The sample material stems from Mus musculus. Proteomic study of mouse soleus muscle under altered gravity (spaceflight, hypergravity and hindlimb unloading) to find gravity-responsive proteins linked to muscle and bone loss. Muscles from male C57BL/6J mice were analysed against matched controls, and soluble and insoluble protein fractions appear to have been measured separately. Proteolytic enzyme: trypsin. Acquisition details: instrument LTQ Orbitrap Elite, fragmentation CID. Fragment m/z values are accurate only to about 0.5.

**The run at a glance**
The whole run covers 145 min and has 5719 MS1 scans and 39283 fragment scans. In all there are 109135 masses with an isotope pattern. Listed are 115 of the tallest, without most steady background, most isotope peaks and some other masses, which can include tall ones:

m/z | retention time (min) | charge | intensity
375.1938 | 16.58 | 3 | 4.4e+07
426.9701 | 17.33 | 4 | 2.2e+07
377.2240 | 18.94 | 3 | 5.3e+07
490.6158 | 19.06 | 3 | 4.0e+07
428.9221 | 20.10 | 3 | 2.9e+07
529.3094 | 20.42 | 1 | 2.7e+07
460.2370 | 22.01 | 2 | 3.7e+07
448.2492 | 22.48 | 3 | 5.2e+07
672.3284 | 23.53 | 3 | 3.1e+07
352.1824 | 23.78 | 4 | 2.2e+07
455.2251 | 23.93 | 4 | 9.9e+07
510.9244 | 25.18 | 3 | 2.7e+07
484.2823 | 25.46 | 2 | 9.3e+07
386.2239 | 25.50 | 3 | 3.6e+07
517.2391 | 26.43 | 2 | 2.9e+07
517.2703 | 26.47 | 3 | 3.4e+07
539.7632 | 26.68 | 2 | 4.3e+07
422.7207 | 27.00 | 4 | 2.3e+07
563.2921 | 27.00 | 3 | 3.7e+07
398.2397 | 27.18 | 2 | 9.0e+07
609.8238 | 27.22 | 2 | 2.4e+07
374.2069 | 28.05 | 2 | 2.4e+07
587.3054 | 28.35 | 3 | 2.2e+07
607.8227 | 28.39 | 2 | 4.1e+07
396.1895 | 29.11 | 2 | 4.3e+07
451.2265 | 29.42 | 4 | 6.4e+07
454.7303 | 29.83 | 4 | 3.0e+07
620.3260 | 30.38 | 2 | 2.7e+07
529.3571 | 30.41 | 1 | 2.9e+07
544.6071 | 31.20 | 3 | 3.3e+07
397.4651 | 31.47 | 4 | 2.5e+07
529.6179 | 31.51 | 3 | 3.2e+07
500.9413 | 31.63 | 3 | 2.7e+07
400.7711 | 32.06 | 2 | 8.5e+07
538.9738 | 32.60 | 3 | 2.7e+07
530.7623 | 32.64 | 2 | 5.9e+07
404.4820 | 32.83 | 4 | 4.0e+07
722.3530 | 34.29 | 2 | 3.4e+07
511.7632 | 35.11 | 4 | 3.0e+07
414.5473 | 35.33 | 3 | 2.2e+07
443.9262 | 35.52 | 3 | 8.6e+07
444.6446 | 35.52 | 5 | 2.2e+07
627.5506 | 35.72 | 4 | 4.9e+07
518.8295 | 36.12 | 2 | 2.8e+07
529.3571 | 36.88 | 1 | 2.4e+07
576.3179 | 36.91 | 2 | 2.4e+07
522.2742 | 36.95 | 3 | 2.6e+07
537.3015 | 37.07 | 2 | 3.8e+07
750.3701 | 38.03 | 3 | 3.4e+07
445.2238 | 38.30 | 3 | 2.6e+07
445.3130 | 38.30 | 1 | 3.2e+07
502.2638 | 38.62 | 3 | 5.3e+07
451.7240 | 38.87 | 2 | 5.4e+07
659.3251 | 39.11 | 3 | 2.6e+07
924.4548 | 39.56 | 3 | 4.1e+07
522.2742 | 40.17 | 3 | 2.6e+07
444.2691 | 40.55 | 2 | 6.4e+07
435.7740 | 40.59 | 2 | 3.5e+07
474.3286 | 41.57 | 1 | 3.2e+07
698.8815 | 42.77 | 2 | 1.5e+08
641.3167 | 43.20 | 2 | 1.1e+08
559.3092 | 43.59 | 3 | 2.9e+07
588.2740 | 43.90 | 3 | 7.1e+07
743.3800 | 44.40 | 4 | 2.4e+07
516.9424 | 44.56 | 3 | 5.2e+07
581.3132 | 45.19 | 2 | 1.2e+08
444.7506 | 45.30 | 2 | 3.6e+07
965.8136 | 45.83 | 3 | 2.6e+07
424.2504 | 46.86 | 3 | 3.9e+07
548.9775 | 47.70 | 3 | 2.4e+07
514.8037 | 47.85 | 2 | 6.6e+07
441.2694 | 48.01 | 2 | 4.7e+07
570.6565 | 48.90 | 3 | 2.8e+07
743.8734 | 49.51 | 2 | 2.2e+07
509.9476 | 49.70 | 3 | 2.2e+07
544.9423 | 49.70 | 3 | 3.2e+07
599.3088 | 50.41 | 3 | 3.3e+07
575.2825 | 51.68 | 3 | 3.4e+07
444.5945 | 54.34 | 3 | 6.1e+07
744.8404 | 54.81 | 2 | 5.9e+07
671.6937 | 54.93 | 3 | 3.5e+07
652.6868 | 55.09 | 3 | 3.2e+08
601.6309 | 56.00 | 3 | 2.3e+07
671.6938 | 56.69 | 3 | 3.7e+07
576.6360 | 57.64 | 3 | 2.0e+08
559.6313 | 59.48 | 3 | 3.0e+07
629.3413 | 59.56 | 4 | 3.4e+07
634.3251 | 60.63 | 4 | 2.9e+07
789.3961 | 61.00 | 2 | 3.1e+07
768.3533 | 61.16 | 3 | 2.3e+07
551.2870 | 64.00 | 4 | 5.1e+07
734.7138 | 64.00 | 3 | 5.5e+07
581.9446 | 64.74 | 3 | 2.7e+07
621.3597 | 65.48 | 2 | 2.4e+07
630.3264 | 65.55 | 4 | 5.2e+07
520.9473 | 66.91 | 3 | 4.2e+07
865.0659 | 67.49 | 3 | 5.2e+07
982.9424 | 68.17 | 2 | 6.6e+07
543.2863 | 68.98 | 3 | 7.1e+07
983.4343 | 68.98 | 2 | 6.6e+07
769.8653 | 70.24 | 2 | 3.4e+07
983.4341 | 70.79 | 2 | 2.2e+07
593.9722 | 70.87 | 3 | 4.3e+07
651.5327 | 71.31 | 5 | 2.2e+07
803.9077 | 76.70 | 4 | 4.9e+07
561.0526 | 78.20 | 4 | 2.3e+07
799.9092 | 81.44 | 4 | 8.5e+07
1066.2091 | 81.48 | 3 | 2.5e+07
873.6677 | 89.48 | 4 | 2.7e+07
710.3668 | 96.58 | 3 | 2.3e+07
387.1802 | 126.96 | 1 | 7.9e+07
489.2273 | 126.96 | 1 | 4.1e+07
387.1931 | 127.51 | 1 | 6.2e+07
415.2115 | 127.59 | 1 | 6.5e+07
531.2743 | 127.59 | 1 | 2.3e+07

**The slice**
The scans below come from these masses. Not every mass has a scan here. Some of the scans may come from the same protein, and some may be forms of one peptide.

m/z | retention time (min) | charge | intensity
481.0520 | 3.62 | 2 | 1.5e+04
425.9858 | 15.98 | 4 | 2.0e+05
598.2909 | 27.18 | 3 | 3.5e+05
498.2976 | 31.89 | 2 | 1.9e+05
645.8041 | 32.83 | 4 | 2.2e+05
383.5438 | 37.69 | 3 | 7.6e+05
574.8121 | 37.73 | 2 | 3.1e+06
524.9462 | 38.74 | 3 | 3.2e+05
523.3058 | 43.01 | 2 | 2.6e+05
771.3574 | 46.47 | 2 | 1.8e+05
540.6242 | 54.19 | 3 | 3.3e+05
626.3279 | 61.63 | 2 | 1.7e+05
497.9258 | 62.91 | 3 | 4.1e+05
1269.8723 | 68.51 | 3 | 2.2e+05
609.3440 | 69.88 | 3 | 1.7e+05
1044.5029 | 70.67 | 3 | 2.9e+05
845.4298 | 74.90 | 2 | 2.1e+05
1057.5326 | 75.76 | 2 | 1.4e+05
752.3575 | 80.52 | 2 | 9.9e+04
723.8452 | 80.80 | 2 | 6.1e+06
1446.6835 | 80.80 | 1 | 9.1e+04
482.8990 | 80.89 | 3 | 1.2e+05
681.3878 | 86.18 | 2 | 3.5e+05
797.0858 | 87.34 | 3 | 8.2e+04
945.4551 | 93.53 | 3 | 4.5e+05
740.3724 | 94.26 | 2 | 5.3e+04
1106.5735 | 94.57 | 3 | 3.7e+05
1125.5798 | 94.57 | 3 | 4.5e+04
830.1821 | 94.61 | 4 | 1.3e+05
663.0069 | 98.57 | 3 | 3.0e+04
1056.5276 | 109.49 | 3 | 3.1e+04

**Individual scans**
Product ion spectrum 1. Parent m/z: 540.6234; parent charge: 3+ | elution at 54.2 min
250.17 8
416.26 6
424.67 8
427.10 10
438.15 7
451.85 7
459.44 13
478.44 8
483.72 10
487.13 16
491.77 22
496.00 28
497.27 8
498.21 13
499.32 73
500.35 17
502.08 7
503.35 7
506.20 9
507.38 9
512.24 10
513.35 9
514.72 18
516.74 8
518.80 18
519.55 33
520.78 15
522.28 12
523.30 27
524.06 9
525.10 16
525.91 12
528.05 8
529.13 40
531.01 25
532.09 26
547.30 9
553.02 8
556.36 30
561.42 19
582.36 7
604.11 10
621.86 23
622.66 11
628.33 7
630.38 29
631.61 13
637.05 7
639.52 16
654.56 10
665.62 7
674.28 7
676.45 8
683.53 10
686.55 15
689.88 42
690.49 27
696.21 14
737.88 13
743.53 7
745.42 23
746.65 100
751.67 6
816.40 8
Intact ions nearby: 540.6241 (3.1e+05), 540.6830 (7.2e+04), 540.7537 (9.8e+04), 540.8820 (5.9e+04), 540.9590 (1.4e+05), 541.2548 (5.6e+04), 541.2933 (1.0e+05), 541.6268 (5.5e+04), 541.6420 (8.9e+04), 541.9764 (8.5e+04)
Ion assignments: {"499.32": "y4", "250.17": "y4^2", "630.38": "y5 +M", "745.42": "y6 +D", "816.40": "y7 +A", "604.11": "y10^2 +KDF", "689.88": "y12^2 +TA", "746.65": "y13^2 +L", "496.00": "b9^2", "561.42": "b10^2 +M", "500.35": "y4 13C"}
Putative IDs:
1) KLTAKDFADMPNLR | 99%

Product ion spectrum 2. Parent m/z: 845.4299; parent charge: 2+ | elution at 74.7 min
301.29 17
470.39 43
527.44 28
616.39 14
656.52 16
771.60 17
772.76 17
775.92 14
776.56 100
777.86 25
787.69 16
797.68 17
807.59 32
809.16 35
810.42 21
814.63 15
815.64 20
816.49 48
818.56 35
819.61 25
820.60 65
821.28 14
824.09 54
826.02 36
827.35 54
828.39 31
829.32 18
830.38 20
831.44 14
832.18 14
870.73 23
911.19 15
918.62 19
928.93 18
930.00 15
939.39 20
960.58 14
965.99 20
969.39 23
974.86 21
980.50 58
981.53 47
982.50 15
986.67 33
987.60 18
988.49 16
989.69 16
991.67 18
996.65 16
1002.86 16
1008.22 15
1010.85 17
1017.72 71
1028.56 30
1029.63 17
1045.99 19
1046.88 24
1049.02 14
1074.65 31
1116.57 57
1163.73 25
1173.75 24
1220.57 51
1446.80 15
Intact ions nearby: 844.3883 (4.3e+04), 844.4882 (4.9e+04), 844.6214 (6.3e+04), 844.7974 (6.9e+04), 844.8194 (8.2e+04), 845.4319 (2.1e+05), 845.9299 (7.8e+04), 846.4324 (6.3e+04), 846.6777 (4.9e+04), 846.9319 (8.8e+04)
Ion assignments: {"470.39": "y4", "797.68": "y7 +DLV", "960.58": "y8 +Y", "1017.72": "y9 +G", "1116.57": "y10 +V", "1220.57": "b11", "1446.80": "b13 +PE", "656.52": "b6-NH3"}
Putative IDs:
1) (+57.02)-GMNTLVGYDLVPEPK | 50%
2) GM(+57.02)NTLVGYDLVPEPK | 20%
3) something unlisted | 30%

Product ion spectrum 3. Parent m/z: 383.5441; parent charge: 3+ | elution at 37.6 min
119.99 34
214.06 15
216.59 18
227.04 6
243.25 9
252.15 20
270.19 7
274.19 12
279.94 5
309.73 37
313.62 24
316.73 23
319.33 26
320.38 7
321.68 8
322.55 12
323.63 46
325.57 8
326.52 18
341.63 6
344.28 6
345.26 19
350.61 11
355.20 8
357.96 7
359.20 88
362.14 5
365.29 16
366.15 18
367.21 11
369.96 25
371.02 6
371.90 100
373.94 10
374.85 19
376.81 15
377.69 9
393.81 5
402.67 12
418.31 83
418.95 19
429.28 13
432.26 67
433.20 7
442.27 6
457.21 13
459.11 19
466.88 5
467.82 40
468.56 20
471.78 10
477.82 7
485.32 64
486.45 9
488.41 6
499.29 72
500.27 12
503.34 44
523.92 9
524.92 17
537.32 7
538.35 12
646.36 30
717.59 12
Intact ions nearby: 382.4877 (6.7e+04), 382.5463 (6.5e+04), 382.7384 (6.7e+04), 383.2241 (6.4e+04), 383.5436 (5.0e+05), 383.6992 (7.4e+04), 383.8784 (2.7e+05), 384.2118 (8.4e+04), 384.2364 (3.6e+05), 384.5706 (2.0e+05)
Ion assignments: {"274.19": "y2 +VR", "345.26": "y3 +A", "432.26": "y4 +S", "503.34": "y5 +A", "270.19": "b2 +RL", "499.29": "b4 +ND", "646.36": "b5 +F", "323.63": "b5^2", "359.20": "b6^2 +A", "402.67": "b7^2 +S", "393.81": "b7-H2O^2", "429.28": "b8-H2O^2", "252.15": "y5^2 or b2-H2O", "119.99": "imm F", "433.20": "y4 13C", "500.27": "b4 13C"}
Putative IDs:
1) RLNDFASAVR | 99%

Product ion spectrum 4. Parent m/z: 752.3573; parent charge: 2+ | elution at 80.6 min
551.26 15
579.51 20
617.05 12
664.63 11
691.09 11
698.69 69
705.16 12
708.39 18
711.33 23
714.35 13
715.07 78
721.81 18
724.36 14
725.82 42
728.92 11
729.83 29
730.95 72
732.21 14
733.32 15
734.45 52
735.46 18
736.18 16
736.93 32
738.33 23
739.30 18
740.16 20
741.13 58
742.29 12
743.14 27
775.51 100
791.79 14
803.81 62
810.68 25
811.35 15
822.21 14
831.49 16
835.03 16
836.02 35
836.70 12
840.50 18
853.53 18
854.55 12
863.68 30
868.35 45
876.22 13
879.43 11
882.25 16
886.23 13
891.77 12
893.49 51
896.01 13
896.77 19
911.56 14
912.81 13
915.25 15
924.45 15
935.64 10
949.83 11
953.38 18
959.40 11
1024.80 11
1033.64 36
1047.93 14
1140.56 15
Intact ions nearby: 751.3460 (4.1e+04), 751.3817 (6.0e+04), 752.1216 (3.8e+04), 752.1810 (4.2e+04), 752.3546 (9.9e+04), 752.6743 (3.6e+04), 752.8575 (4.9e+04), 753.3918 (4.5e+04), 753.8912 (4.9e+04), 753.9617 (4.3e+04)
Ion assignments: {"551.26": "y4", "924.45": "y7 +EMI", "1140.56": "y9 +SE", "953.38": "b8"}
Putative IDs:
1) SYLSEEMIAE(+57.02)FK | 30%
2) SYLSEEMIAEFK(+57.02) | 10%
3) something unlisted | 60%

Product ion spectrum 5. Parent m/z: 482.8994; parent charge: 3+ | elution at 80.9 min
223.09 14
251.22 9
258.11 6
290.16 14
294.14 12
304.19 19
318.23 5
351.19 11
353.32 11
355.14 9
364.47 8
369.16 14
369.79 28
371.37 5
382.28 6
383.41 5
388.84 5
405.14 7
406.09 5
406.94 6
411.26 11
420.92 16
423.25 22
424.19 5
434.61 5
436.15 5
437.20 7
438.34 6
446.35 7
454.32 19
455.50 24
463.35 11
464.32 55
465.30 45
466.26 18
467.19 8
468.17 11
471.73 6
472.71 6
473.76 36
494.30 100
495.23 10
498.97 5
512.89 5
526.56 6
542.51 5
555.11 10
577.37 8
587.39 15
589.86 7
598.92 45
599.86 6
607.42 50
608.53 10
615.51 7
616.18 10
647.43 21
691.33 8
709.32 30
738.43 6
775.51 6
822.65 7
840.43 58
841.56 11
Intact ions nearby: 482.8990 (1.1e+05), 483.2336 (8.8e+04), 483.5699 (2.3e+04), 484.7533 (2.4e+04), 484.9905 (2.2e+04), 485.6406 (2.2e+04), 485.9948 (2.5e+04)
Ion assignments: {"294.14": "y2 +FK", "423.25": "y3 +E", "494.30": "y4 +A", "607.42": "y5 +I", "304.19": "y5^2", "738.43": "y6 +M", "369.79": "y6^2", "498.97": "y8^2 +EE", "542.51": "y9^2 +S", "598.92": "y10^2 +L", "251.22": "b2 +SY", "709.32": "b6", "355.14": "b6^2", "840.43": "b7 +M", "420.92": "b7^2", "512.89": "b9^2 +IA", "577.37": "b10^2 +E", "691.33": "b6-H2O", "223.09": "a2", "424.19": "y3 13C", "495.23": "y4 13C", "608.53": "y5 13C", "841.56": "b7 13C"}
Putative IDs:
1) SYLSEEMIAEFK | 99%

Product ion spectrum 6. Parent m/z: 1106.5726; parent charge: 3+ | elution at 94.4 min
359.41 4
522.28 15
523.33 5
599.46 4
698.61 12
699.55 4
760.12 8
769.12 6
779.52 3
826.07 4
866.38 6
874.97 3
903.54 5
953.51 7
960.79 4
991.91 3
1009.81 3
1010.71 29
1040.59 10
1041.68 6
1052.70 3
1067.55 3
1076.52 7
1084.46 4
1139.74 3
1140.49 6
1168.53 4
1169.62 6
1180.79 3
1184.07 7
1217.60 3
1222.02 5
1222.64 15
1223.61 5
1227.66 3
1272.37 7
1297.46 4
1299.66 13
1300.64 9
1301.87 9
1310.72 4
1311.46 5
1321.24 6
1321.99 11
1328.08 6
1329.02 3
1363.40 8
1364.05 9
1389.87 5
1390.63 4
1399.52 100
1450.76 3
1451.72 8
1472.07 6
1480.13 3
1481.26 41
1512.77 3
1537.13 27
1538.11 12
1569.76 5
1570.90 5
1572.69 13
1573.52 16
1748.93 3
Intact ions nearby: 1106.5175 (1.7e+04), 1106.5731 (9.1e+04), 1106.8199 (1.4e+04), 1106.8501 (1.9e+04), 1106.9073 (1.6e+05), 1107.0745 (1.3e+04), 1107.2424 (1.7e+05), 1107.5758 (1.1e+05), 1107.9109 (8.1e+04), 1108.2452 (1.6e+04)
Ion assignments: {"359.41": "y3 +LAR", "522.28": "y4 +Y", "779.52": "y7 +DAA", "953.51": "y9 +SS", "1040.59": "y10 +S", "1168.53": "y11 +Q", "1299.66": "y12 +M", "1512.77": "y14 +NV", "1569.76": "y15 +G", "1310.72": "y25^2", "599.46": "b7", "698.61": "b8 +V", "769.12": "b16^2", "1748.93": "b18 +IV", "874.97": "b18^2", "903.54": "b19^2 +G", "960.79": "b20^2 +N", "1139.74": "b23^2 +VMQ", "1363.40": "b28^2", "1537.13": "b31^2 +AYL", "1572.69": "b32^2 +A", "1301.87": "y25-H2O^2", "523.33": "y4 13C", "699.55": "b8 13C", "1041.68": "y10 13C", "1300.64": "y12 13C", "1570.90": "y15 13C"}
Putative IDs:
1) AALSAGKVPPETIDSVIVGNVMQSSSDAAYLAR | 99%

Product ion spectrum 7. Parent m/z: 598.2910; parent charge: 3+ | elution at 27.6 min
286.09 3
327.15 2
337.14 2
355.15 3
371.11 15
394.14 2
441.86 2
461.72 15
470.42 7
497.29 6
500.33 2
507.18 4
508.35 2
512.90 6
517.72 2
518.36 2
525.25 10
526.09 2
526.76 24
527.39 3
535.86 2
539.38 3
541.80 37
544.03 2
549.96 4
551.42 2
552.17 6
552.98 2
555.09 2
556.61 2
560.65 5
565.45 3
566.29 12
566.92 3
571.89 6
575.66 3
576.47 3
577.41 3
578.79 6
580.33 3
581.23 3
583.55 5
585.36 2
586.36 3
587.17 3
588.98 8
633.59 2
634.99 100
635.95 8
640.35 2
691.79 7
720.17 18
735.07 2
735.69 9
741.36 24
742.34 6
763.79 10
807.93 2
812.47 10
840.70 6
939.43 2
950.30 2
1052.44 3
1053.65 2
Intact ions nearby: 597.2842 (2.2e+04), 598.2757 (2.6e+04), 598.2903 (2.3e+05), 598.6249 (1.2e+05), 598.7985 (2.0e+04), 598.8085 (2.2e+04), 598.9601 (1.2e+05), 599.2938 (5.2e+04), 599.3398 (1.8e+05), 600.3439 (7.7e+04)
Ion assignments: none
Putative IDs: no reliable match

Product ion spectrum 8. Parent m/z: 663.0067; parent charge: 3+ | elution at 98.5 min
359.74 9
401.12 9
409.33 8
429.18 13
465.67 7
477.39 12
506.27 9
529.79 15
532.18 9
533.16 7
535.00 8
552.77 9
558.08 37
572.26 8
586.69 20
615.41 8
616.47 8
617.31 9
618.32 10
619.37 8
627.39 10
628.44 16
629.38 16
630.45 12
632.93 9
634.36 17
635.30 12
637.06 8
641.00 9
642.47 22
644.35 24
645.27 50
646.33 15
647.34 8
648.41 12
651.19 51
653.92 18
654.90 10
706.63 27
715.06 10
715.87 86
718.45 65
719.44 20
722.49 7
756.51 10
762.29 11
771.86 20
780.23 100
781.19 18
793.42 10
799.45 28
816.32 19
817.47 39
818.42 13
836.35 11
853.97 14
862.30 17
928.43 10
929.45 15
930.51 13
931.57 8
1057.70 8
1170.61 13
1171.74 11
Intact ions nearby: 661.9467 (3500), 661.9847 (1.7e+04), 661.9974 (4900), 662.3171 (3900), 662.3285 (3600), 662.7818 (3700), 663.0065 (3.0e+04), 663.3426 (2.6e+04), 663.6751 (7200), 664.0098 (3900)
Ion assignments: none
Putative IDs: not identified

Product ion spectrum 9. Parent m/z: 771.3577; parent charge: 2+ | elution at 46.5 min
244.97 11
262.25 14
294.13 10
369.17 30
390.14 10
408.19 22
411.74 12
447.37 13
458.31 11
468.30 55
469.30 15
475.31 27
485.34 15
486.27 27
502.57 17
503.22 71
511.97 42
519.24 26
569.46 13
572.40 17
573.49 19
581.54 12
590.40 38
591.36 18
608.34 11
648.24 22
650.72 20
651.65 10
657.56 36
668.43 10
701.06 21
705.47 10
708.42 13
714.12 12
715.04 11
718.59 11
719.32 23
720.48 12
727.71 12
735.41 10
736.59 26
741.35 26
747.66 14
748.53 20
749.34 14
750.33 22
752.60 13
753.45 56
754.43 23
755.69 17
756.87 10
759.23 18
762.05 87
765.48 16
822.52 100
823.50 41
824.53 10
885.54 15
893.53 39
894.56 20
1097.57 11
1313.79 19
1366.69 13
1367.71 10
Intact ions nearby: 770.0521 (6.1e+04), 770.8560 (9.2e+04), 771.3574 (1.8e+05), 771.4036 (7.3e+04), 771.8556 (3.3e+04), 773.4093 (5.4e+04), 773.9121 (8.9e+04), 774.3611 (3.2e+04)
Ion assignments: none
Putative IDs: unidentified

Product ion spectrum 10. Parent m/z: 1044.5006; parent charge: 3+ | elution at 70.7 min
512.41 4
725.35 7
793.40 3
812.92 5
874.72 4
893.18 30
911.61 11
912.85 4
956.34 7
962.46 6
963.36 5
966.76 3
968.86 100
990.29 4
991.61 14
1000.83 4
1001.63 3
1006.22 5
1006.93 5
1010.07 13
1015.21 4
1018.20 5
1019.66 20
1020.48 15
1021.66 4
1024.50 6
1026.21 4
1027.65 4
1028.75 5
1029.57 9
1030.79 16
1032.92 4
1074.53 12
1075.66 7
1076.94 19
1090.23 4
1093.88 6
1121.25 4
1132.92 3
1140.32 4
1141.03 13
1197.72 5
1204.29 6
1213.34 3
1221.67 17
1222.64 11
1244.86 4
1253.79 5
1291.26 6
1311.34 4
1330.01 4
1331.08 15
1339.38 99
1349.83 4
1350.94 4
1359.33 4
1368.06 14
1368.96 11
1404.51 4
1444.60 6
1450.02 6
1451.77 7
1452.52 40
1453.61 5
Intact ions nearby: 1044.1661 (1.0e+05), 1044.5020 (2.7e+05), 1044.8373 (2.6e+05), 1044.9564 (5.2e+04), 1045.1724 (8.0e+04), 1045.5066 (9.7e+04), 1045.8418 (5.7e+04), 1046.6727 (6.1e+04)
Ion assignments: {"512.41": "y4", "725.35": "y6 +NV", "911.61": "y8 +SV", "1074.53": "y9 +Y", "1221.67": "y10 +F", "1349.83": "y11 +K", "991.61": "y16^2", "1076.94": "y18^2 +LG", "1141.03": "y19^2 +K", "1197.72": "y20^2 +N", "1339.38": "y22^2 +PW", "893.18": "y22^3", "1452.52": "y24^2 +PE", "968.86": "y24^3", "1029.57": "b17^2", "1204.29": "b20^2 +YSV", "1368.06": "b23^2 +NVD", "1222.64": "y10 13C", "1350.94": "y11 13C"}
Putative IDs:
1) NNPEPWNKLGPN(+0.98)EQYKFYSVNVDYSK | 60%
2) NNPEPWNKLGPNEQ(+0.98)YKFYSVNVDYSK | 30%

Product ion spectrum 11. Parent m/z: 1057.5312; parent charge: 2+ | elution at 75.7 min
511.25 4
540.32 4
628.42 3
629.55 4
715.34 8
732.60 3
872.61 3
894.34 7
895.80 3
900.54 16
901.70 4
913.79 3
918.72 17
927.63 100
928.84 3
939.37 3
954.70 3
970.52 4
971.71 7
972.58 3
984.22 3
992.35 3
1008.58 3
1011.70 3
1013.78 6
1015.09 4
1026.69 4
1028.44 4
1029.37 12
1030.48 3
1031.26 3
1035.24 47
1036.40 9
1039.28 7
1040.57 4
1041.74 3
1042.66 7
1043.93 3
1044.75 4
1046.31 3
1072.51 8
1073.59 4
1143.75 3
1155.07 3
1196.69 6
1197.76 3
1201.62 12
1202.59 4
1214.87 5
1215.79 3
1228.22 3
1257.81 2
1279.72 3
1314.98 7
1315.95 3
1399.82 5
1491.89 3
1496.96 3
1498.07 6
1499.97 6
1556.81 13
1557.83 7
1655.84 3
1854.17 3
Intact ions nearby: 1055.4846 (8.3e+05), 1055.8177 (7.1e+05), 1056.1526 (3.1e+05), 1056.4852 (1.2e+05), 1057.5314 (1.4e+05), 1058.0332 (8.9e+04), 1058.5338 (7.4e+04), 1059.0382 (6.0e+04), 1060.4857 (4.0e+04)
Ion assignments: none
Putative IDs: no peptide assigned

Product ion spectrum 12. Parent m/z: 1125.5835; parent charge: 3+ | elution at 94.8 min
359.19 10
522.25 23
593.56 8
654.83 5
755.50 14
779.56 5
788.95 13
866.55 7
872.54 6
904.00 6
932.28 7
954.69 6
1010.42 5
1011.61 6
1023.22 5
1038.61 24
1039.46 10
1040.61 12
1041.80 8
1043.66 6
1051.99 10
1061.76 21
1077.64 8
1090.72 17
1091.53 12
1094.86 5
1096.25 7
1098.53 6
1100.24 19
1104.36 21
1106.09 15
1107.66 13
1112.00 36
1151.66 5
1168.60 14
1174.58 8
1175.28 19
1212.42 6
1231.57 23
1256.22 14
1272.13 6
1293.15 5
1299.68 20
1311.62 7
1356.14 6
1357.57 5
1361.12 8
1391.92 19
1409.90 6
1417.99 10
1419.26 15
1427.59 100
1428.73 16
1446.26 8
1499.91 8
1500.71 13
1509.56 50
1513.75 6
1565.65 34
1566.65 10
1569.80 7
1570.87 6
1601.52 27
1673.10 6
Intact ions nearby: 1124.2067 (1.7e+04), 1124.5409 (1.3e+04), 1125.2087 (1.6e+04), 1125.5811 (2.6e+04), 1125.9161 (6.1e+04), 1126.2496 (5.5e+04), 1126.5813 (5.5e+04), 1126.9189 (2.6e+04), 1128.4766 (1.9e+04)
Ion assignments: {"359.19": "y3 +LAR", "522.25": "y4 +Y", "593.56": "y5 +A", "779.56": "y7 +DA", "866.55": "y8 +S", "1040.61": "y10 +SS", "1168.60": "y11 +Q", "1299.68": "y12 +M", "1569.80": "y15 +GNV", "1098.53": "y21^2", "755.50": "b8", "1038.61": "b21^2", "1104.36": "b22^2 +M", "1356.14": "b27^2", "1391.92": "b28^2 +A", "1427.59": "b29^2 +A", "1565.65": "b31^2 +YL", "1499.91": "b30-H2O^2", "1041.80": "y10 13C", "1570.87": "y15 13C"}
Putative IDs:
1) (+57.02)-AALSAGKVPPETIDSVIVGNVMQSSSDAAYLAR | 25%
2) AALSAGK(+57.02)VPPETIDSVIVGNVMQSSSDAAYLAR | 15%
3) something unlisted | 60%

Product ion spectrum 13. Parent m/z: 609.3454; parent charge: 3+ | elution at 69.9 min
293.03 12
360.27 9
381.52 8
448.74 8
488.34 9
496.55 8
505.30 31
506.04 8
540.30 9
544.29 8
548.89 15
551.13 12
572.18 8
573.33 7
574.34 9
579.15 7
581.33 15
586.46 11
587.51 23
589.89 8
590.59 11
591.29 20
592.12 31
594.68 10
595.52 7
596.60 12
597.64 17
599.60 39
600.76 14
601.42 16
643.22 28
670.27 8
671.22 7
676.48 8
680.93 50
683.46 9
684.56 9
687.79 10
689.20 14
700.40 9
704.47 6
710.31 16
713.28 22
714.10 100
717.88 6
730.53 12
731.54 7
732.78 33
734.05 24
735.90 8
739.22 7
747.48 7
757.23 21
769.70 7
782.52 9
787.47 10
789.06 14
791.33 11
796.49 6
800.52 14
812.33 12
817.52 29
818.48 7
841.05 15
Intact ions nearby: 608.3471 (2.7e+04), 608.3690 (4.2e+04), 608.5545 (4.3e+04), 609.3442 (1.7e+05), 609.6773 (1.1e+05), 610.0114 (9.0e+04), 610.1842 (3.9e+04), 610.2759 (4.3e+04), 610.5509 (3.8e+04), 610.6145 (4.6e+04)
Ion assignments: {"360.27": "y3 +NVK", "488.34": "y4 +Q", "601.42": "y5 +I", "730.53": "y6 +E", "817.52": "y7 +S", "747.48": "y14^2", "683.46": "b6", "782.52": "b7 +V", "448.74": "b8^2 +N", "505.30": "b9^2 +L", "548.89": "b10^2 +S", "734.05": "b13^2 +EIQ", "791.33": "b14^2 +N", "800.52": "y7-NH3", "731.54": "y6 13C", "818.48": "y7 13C"}
Putative IDs:
1) (+57.02)-KFPGPVVNLSEIQNVK | 40%
2) K(+57.02)FPGPVVNLSEIQNVK | 30%
3) something unlisted | 30%

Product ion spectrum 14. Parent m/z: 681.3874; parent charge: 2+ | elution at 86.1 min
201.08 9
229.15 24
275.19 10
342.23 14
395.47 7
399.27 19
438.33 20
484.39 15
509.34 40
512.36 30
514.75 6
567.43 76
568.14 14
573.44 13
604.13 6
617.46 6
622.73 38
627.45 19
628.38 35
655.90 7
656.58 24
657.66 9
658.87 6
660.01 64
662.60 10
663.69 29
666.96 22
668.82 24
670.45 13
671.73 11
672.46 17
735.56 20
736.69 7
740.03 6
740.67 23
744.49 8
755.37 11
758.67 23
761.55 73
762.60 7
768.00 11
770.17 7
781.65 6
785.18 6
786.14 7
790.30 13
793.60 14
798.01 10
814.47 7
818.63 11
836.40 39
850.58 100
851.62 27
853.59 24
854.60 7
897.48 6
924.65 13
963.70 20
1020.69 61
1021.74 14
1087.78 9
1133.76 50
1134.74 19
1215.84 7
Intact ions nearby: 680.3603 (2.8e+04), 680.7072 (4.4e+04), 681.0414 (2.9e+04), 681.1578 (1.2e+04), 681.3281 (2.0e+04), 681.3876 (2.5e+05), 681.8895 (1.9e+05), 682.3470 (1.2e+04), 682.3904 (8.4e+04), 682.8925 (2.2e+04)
Ion assignments: {"275.19": "y3 +GAK", "438.33": "y4 +Y", "509.34": "y5 +A", "735.56": "y7 +LL", "850.58": "y8 +D", "963.70": "y9 +I", "1020.69": "y10 +G", "1133.76": "y11 +L", "567.43": "y11^2", "229.15": "b2 +VE", "342.23": "b3 +L", "399.27": "b4 +G", "512.36": "b5 +I", "627.45": "b6 +D", "853.59": "b8 +LL", "924.65": "b9 +A", "1087.78": "b10 +Y", "1215.84": "b12 +GA", "484.39": "a5", "672.46": "parent-H2O^2", "736.69": "y7 13C", "851.62": "y8 13C", "854.60": "b8 13C", "1021.74": "y10 13C", "1134.74": "y11 13C"}
Putative IDs:
1) VELGIDLLAYGAK | 99%

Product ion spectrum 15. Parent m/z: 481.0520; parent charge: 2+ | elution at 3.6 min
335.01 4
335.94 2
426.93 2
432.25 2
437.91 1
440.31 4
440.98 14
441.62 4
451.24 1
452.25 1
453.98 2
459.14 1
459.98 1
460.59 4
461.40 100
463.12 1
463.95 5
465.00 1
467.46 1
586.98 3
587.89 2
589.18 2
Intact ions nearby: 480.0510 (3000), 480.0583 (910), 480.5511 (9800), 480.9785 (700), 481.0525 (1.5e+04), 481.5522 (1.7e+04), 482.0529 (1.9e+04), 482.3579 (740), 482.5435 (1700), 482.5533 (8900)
Ion assignments: none
Putative IDs: not identified

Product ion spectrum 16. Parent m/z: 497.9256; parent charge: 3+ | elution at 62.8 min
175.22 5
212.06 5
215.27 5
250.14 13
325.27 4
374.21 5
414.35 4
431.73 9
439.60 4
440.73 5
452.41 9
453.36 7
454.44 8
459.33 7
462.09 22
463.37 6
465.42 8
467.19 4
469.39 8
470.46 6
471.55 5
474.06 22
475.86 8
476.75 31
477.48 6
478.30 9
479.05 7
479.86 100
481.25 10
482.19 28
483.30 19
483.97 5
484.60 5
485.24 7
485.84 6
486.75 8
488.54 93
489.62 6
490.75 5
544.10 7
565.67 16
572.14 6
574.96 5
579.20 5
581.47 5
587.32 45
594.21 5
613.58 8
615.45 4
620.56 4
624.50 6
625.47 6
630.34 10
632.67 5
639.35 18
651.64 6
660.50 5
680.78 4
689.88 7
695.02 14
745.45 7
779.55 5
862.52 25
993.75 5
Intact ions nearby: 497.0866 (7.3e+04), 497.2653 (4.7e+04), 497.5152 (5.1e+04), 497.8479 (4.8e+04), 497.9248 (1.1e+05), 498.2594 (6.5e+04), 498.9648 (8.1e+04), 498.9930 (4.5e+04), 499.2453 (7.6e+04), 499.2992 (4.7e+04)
Compared with scan 1, the neutral mass is about 128.09 Da lighter. Shared peaks include that scan's y4^2, y5, y6 and y12^2. Moved by the same mass, divided by the ion's charge: scan 1's b9^2 to 431.73 (b8^2 here).
Ion assignments: {"175.22": "y1 +R", "250.14": "y4^2 +PNL", "630.34": "y5 +M", "745.45": "y6 +D", "639.35": "y11^2", "689.88": "y12^2 +T", "215.27": "b2 +LT", "414.35": "b4 +AK", "374.21": "b7^2 +DFA", "862.52": "b8 +D", "431.73": "b8^2", "481.25": "y4-H2O", "454.44": "y12-H2O^3", "488.54": "b9-H2O^2", "482.19": "y8^2 or y4-NH3"}
Putative IDs:
1) LTAKDFADMPNLR | 99%

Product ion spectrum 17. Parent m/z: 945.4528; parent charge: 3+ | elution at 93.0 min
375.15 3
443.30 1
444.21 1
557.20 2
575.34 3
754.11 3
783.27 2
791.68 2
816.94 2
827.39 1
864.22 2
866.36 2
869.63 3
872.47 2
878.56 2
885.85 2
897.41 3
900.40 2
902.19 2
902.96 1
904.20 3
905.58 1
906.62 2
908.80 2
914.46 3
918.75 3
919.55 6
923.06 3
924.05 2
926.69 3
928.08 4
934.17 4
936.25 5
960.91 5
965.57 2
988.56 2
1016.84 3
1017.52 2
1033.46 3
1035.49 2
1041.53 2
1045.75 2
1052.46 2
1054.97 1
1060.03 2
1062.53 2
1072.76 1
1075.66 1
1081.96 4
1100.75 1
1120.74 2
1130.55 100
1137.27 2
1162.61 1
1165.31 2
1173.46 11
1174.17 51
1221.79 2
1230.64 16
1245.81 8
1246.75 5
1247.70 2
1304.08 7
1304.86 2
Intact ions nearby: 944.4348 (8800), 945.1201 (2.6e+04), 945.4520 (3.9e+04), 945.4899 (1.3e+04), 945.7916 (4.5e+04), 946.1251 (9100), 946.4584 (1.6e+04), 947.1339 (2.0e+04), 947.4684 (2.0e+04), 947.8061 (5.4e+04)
Ion assignments: {"960.91": "y18^2", "1081.96": "y20^2 +EL", "1130.55": "y21^2 +P", "754.11": "y21^3", "1174.17": "y22^2 +S", "1230.64": "y23^2 +L", "1304.08": "y24^2 +F", "375.15": "b3 +LNF", "575.34": "b5 +LS", "914.46": "b8 +PEL", "897.41": "b8-NH3"}
Putative IDs:
1) LNFLSPELPAVAEFSTN(+0.98)ETMGHSADR | 40%
2) something unlisted | 60%

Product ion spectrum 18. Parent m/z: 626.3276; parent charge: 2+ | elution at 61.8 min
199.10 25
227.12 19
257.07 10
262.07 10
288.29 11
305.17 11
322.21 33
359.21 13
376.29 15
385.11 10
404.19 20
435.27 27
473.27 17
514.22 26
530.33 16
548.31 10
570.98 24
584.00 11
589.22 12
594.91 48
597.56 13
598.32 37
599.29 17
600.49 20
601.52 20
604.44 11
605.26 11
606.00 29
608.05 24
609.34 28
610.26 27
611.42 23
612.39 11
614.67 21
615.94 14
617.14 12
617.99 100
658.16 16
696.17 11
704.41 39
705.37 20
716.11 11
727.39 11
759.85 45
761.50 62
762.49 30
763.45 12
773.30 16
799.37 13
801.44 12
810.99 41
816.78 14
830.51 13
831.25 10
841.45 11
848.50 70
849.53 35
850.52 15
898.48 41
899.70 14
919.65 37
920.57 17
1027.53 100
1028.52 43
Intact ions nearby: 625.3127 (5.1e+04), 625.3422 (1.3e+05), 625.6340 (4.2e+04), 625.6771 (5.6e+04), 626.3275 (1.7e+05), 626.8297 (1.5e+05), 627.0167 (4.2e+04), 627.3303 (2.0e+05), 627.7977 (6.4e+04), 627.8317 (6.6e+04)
Ion assignments: {"322.21": "y2 +FR", "435.27": "y3 +L", "704.41": "y6 +PTA", "761.50": "y7 +G", "848.50": "y8 +S", "919.65": "y9 +A", "262.07": "b3 +FGG", "404.19": "b5 +AA", "548.31": "b7 +SG", "830.51": "y8-H2O", "473.27": "b6-H2O", "530.33": "b7-H2O", "799.37": "b10-H2O", "376.29": "a5", "305.17": "a4 or y2-NH3", "705.37": "y6 13C", "762.49": "y7 13C", "849.53": "y8 13C", "920.57": "y9 13C"}
Putative IDs:
1) FGGAASGPTALFR | 99%

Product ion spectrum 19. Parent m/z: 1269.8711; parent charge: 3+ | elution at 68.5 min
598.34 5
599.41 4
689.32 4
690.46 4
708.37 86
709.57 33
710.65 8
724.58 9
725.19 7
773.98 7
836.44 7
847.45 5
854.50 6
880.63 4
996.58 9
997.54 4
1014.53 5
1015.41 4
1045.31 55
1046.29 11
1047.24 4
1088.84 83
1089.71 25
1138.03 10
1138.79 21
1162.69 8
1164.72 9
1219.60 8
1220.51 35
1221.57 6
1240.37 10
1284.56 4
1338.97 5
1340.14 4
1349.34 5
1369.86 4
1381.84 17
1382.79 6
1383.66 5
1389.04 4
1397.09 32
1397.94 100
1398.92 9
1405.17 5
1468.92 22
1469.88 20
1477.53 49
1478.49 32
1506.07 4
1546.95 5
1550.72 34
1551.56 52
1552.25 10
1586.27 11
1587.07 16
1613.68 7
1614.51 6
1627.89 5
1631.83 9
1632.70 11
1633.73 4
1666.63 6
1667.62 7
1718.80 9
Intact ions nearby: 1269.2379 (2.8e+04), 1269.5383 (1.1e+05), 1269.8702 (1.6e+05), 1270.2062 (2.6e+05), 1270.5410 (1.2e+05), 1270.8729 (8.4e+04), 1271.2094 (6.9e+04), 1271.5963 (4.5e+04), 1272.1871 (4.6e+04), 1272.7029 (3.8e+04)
Ion assignments: {"708.37": "y7", "1162.69": "y12", "724.58": "y15^2 +GVE", "1546.95": "y16 +V", "773.98": "y16^2", "1045.31": "y21^2", "1088.84": "y22^2 +S", "1138.79": "y23^2 +V", "1220.51": "y24^2 +Y", "1284.56": "y25^2 +E", "1349.34": "y26^2 +E", "1397.94": "y27^2 +P", "1477.53": "y28^2 +C(+57.02)", "1551.56": "y29^2 +F", "1587.07": "y30^2 +A", "1666.63": "y31^2 +C(+57.02)", "1240.37": "b10", "1718.80": "b14", "1550.72": "b28^2", "1627.89": "b30^2 +PG", "1468.92": "y28-H2O^2", "689.32": "b6-H2O", "1613.68": "b13-H2O", "709.57": "y7 13C", "1614.51": "b13-H2O 13C"}
Putative IDs:
1) EGEC(+57.02)C(+57.02)AFC(+57.02)PEEYVSPN(+0.98)SEDVGVEGPKGDPGPQGPR | 50%
2) EGEC(+57.02)C(+57.02)AFC(+57.02)PEEYVSPNSEDVGVEGPKGDPGPQGPR picked at isotope +1 | 35%

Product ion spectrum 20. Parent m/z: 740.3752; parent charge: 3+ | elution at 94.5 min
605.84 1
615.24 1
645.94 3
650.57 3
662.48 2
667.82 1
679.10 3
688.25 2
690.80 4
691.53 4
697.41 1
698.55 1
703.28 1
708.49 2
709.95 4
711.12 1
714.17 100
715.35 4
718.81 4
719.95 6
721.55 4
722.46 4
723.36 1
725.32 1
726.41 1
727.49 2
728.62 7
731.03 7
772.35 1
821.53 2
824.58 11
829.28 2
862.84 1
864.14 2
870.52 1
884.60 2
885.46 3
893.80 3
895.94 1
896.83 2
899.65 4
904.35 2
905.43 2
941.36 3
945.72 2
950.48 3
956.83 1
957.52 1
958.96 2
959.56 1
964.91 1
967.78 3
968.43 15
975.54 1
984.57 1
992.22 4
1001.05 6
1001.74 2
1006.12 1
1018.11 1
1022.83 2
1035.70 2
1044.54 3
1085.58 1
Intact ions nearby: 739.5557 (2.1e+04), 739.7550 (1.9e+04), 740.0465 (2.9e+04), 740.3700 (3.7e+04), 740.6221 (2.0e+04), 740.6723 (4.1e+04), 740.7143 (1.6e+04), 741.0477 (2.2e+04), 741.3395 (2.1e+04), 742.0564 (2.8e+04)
Ion assignments: {"708.49": "y5", "821.53": "y6 +I", "968.43": "y15^2"}
Putative IDs:
1) LAVPDSKC(+57.02)VYTYIQELYR picked at isotope +1 | 35%
2) LAVPDSKC(+57.02)VYTYIQ(+0.98)ELYR | 20%
3) TSFGSLKDEDRIFTNLYGR | 10%
4) something unlisted | 35%

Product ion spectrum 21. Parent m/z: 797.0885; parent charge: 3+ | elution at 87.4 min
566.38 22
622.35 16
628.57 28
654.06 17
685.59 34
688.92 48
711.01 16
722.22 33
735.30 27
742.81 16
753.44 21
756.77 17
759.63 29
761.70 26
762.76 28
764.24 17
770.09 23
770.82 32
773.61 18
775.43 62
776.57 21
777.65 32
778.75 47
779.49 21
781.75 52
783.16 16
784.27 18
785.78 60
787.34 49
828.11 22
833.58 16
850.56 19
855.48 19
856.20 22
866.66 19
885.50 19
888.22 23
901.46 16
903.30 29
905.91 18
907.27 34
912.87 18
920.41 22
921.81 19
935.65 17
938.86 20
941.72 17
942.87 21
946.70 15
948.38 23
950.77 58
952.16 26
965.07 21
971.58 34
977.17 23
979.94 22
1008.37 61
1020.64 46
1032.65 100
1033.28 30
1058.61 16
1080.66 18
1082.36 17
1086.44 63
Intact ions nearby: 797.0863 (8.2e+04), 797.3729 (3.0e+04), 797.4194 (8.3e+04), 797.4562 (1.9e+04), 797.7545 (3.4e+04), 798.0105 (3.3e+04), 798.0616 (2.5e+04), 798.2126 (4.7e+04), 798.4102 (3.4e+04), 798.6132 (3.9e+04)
Ion assignments: {"622.35": "y6", "735.30": "y7 +L", "850.56": "y8 +D", "1020.64": "y10 +GI", "950.77": "y17^2", "1008.37": "y18^2 +D", "685.59": "b12^2", "770.82": "b14^2 +GI", "828.11": "b15^2 +D", "1086.44": "y20^2 or b20^2"}
Putative IDs:
1) AM(+15.99)GVDPQQK(+57.02)VELGIDLLAYGAK | 15%
2) AM(+15.99)GVDPQQKVE(+57.02)LGIDLLAYGAK | 15%
3) something unlisted | 70%

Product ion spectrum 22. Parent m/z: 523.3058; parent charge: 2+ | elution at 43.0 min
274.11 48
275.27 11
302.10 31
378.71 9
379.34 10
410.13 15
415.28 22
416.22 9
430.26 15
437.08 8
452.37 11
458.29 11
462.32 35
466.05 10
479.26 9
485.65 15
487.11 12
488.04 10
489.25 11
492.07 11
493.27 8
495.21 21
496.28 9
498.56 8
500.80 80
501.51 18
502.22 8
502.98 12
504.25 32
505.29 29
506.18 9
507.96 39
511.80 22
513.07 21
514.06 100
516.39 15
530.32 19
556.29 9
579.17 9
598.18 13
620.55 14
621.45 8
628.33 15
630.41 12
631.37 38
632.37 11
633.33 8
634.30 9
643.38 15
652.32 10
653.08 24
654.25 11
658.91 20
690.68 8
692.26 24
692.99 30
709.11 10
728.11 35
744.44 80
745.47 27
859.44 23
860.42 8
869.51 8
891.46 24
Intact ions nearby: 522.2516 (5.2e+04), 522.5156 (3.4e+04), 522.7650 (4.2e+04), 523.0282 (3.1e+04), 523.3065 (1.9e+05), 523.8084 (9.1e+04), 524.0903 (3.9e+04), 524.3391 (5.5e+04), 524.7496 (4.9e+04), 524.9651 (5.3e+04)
Ion assignments: {"516.39": "y4", "631.37": "y5 +D", "744.44": "y6 +L", "891.46": "y7 +F", "302.10": "b2 +(+57.02)-PF", "415.28": "b3 +L", "530.32": "b4 +D", "643.38": "b5 +I", "274.11": "a2", "514.06": "parent-H2O^2", "632.37": "y5 13C", "745.47": "y6 13C"}
Putative IDs:
1) (+57.02)-PFLDIQKK | 85%
2) something unlisted | 15%

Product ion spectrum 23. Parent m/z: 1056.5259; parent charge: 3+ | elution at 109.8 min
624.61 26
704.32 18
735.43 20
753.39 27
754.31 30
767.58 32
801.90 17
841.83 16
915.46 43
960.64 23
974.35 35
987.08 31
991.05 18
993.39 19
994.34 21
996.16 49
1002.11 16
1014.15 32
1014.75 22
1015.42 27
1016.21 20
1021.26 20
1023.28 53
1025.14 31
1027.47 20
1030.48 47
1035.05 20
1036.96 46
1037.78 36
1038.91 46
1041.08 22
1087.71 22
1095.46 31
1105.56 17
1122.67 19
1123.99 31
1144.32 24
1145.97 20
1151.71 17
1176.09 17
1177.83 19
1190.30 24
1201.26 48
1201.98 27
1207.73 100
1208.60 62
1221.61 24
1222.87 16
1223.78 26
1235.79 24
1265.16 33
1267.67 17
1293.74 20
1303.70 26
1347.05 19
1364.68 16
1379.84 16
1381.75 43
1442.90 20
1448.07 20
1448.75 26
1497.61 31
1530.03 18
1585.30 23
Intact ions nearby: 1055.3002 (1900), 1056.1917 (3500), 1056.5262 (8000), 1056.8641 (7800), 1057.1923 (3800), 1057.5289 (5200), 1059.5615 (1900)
Ion assignments: {"767.58": "y6", "994.34": "y8 +QV", "1122.67": "y9 +Q", "1221.61": "y10 +V", "996.16": "y17^2", "753.39": "b7", "974.35": "b18^2", "1087.71": "b20^2 +VQ", "1151.71": "b21^2 +Q", "1201.26": "b22^2 +V", "1265.16": "b23^2 +Q", "1347.05": "b24^2 +Y", "1448.07": "b26^2 +AM", "1497.61": "b27^2 +V", "1105.56": "y9-NH3", "735.43": "b7-H2O", "1023.28": "b19^2 or y27^3"}
Putative IDs:
1) THTQDAVPLTLGQ(+0.98)EFSGYVQQVQYAMVR | 45%
2) THTQDAVPLTLGQEFSGYVQ(+0.98)QVQYAMVR | 10%
3) THTQ(+0.98)DAVPLTLGQEFSGYVQQVQYAMVR | 10%
4) something unlisted | 35%

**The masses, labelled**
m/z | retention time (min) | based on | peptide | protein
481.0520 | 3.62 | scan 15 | not assigned | -
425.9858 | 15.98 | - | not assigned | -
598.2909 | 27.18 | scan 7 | not assigned | -
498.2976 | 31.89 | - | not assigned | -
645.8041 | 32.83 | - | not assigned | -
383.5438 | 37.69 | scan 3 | RLNDFASAVR | Cox5a
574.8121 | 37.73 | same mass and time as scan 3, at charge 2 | RLNDFASAVR | Cox5a
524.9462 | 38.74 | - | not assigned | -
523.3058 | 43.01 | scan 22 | (+57.02)-PFLDIQKK | Ndufs5
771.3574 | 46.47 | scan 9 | not assigned | -
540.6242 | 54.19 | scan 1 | KLTAKDFADMPNLR | Ogn
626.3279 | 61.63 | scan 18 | FGGAASGPTALFR | Smtnl1
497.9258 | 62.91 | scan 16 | LTAKDFADMPNLR | Ogn
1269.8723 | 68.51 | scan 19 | EGEC(+57.02)C(+57.02)AFC(+57.02)PEEYVSPN(+0.98)SEDVGVEGPKGDPGPQGPR (uncertain) | Col1a1
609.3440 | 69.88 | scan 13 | (+57.02)-KFPGPVVNLSEIQNVK (only a guess) | Smpx, if the peptide is right
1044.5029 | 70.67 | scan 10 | NNPEPWNKLGPN(+0.98)EQYKFYSVNVDYSK (site uncertain) | Ndufa4
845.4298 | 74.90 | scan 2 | (+57.02)-GMNTLVGYDLVPEPK (uncertain) | Cox5a, if the peptide is right
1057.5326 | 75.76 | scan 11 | not assigned | -
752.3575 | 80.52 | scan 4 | SYLSEEMIAE(+57.02)FK (only a guess) | Tnnc2, if the peptide is right
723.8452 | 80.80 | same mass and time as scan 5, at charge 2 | SYLSEEMIAEFK | Tnnc2
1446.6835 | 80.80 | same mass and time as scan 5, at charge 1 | SYLSEEMIAEFK | Tnnc2
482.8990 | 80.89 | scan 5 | SYLSEEMIAEFK | Tnnc2
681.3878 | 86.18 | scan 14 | VELGIDLLAYGAK | Myoz1
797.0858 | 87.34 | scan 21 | AM(+15.99)GVDPQQK(+57.02)VELGIDLLAYGAK (only a guess) | Myoz1, if the peptide is right
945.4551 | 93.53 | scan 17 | LNFLSPELPAVAEFSTN(+0.98)ETMGHSADR (only a guess) | Hadhb, if the peptide is right
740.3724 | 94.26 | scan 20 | LAVPDSKC(+57.02)VYTYIQELYR picked at isotope +1 (only a guess) | Smtnl1, if the peptide is right
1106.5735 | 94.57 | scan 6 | AALSAGKVPPETIDSVIVGNVMQSSSDAAYLAR | Acaa2
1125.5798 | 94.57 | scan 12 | (+57.02)-AALSAGKVPPETIDSVIVGNVMQSSSDAAYLAR (only a guess) | Acaa2, if the peptide is right
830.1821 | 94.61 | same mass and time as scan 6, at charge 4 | AALSAGKVPPETIDSVIVGNVMQSSSDAAYLAR | Acaa2
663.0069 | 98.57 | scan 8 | not assigned | -
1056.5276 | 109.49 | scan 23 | THTQDAVPLTLGQ(+0.98)EFSGYVQQVQYAMVR (only a guess) | Fh, if the peptide is right

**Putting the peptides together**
- Scans 1 and 16: 2 peptides of Mimecan (Ogn, Q62000). These scans cover residues 133-146 of its 298 residues.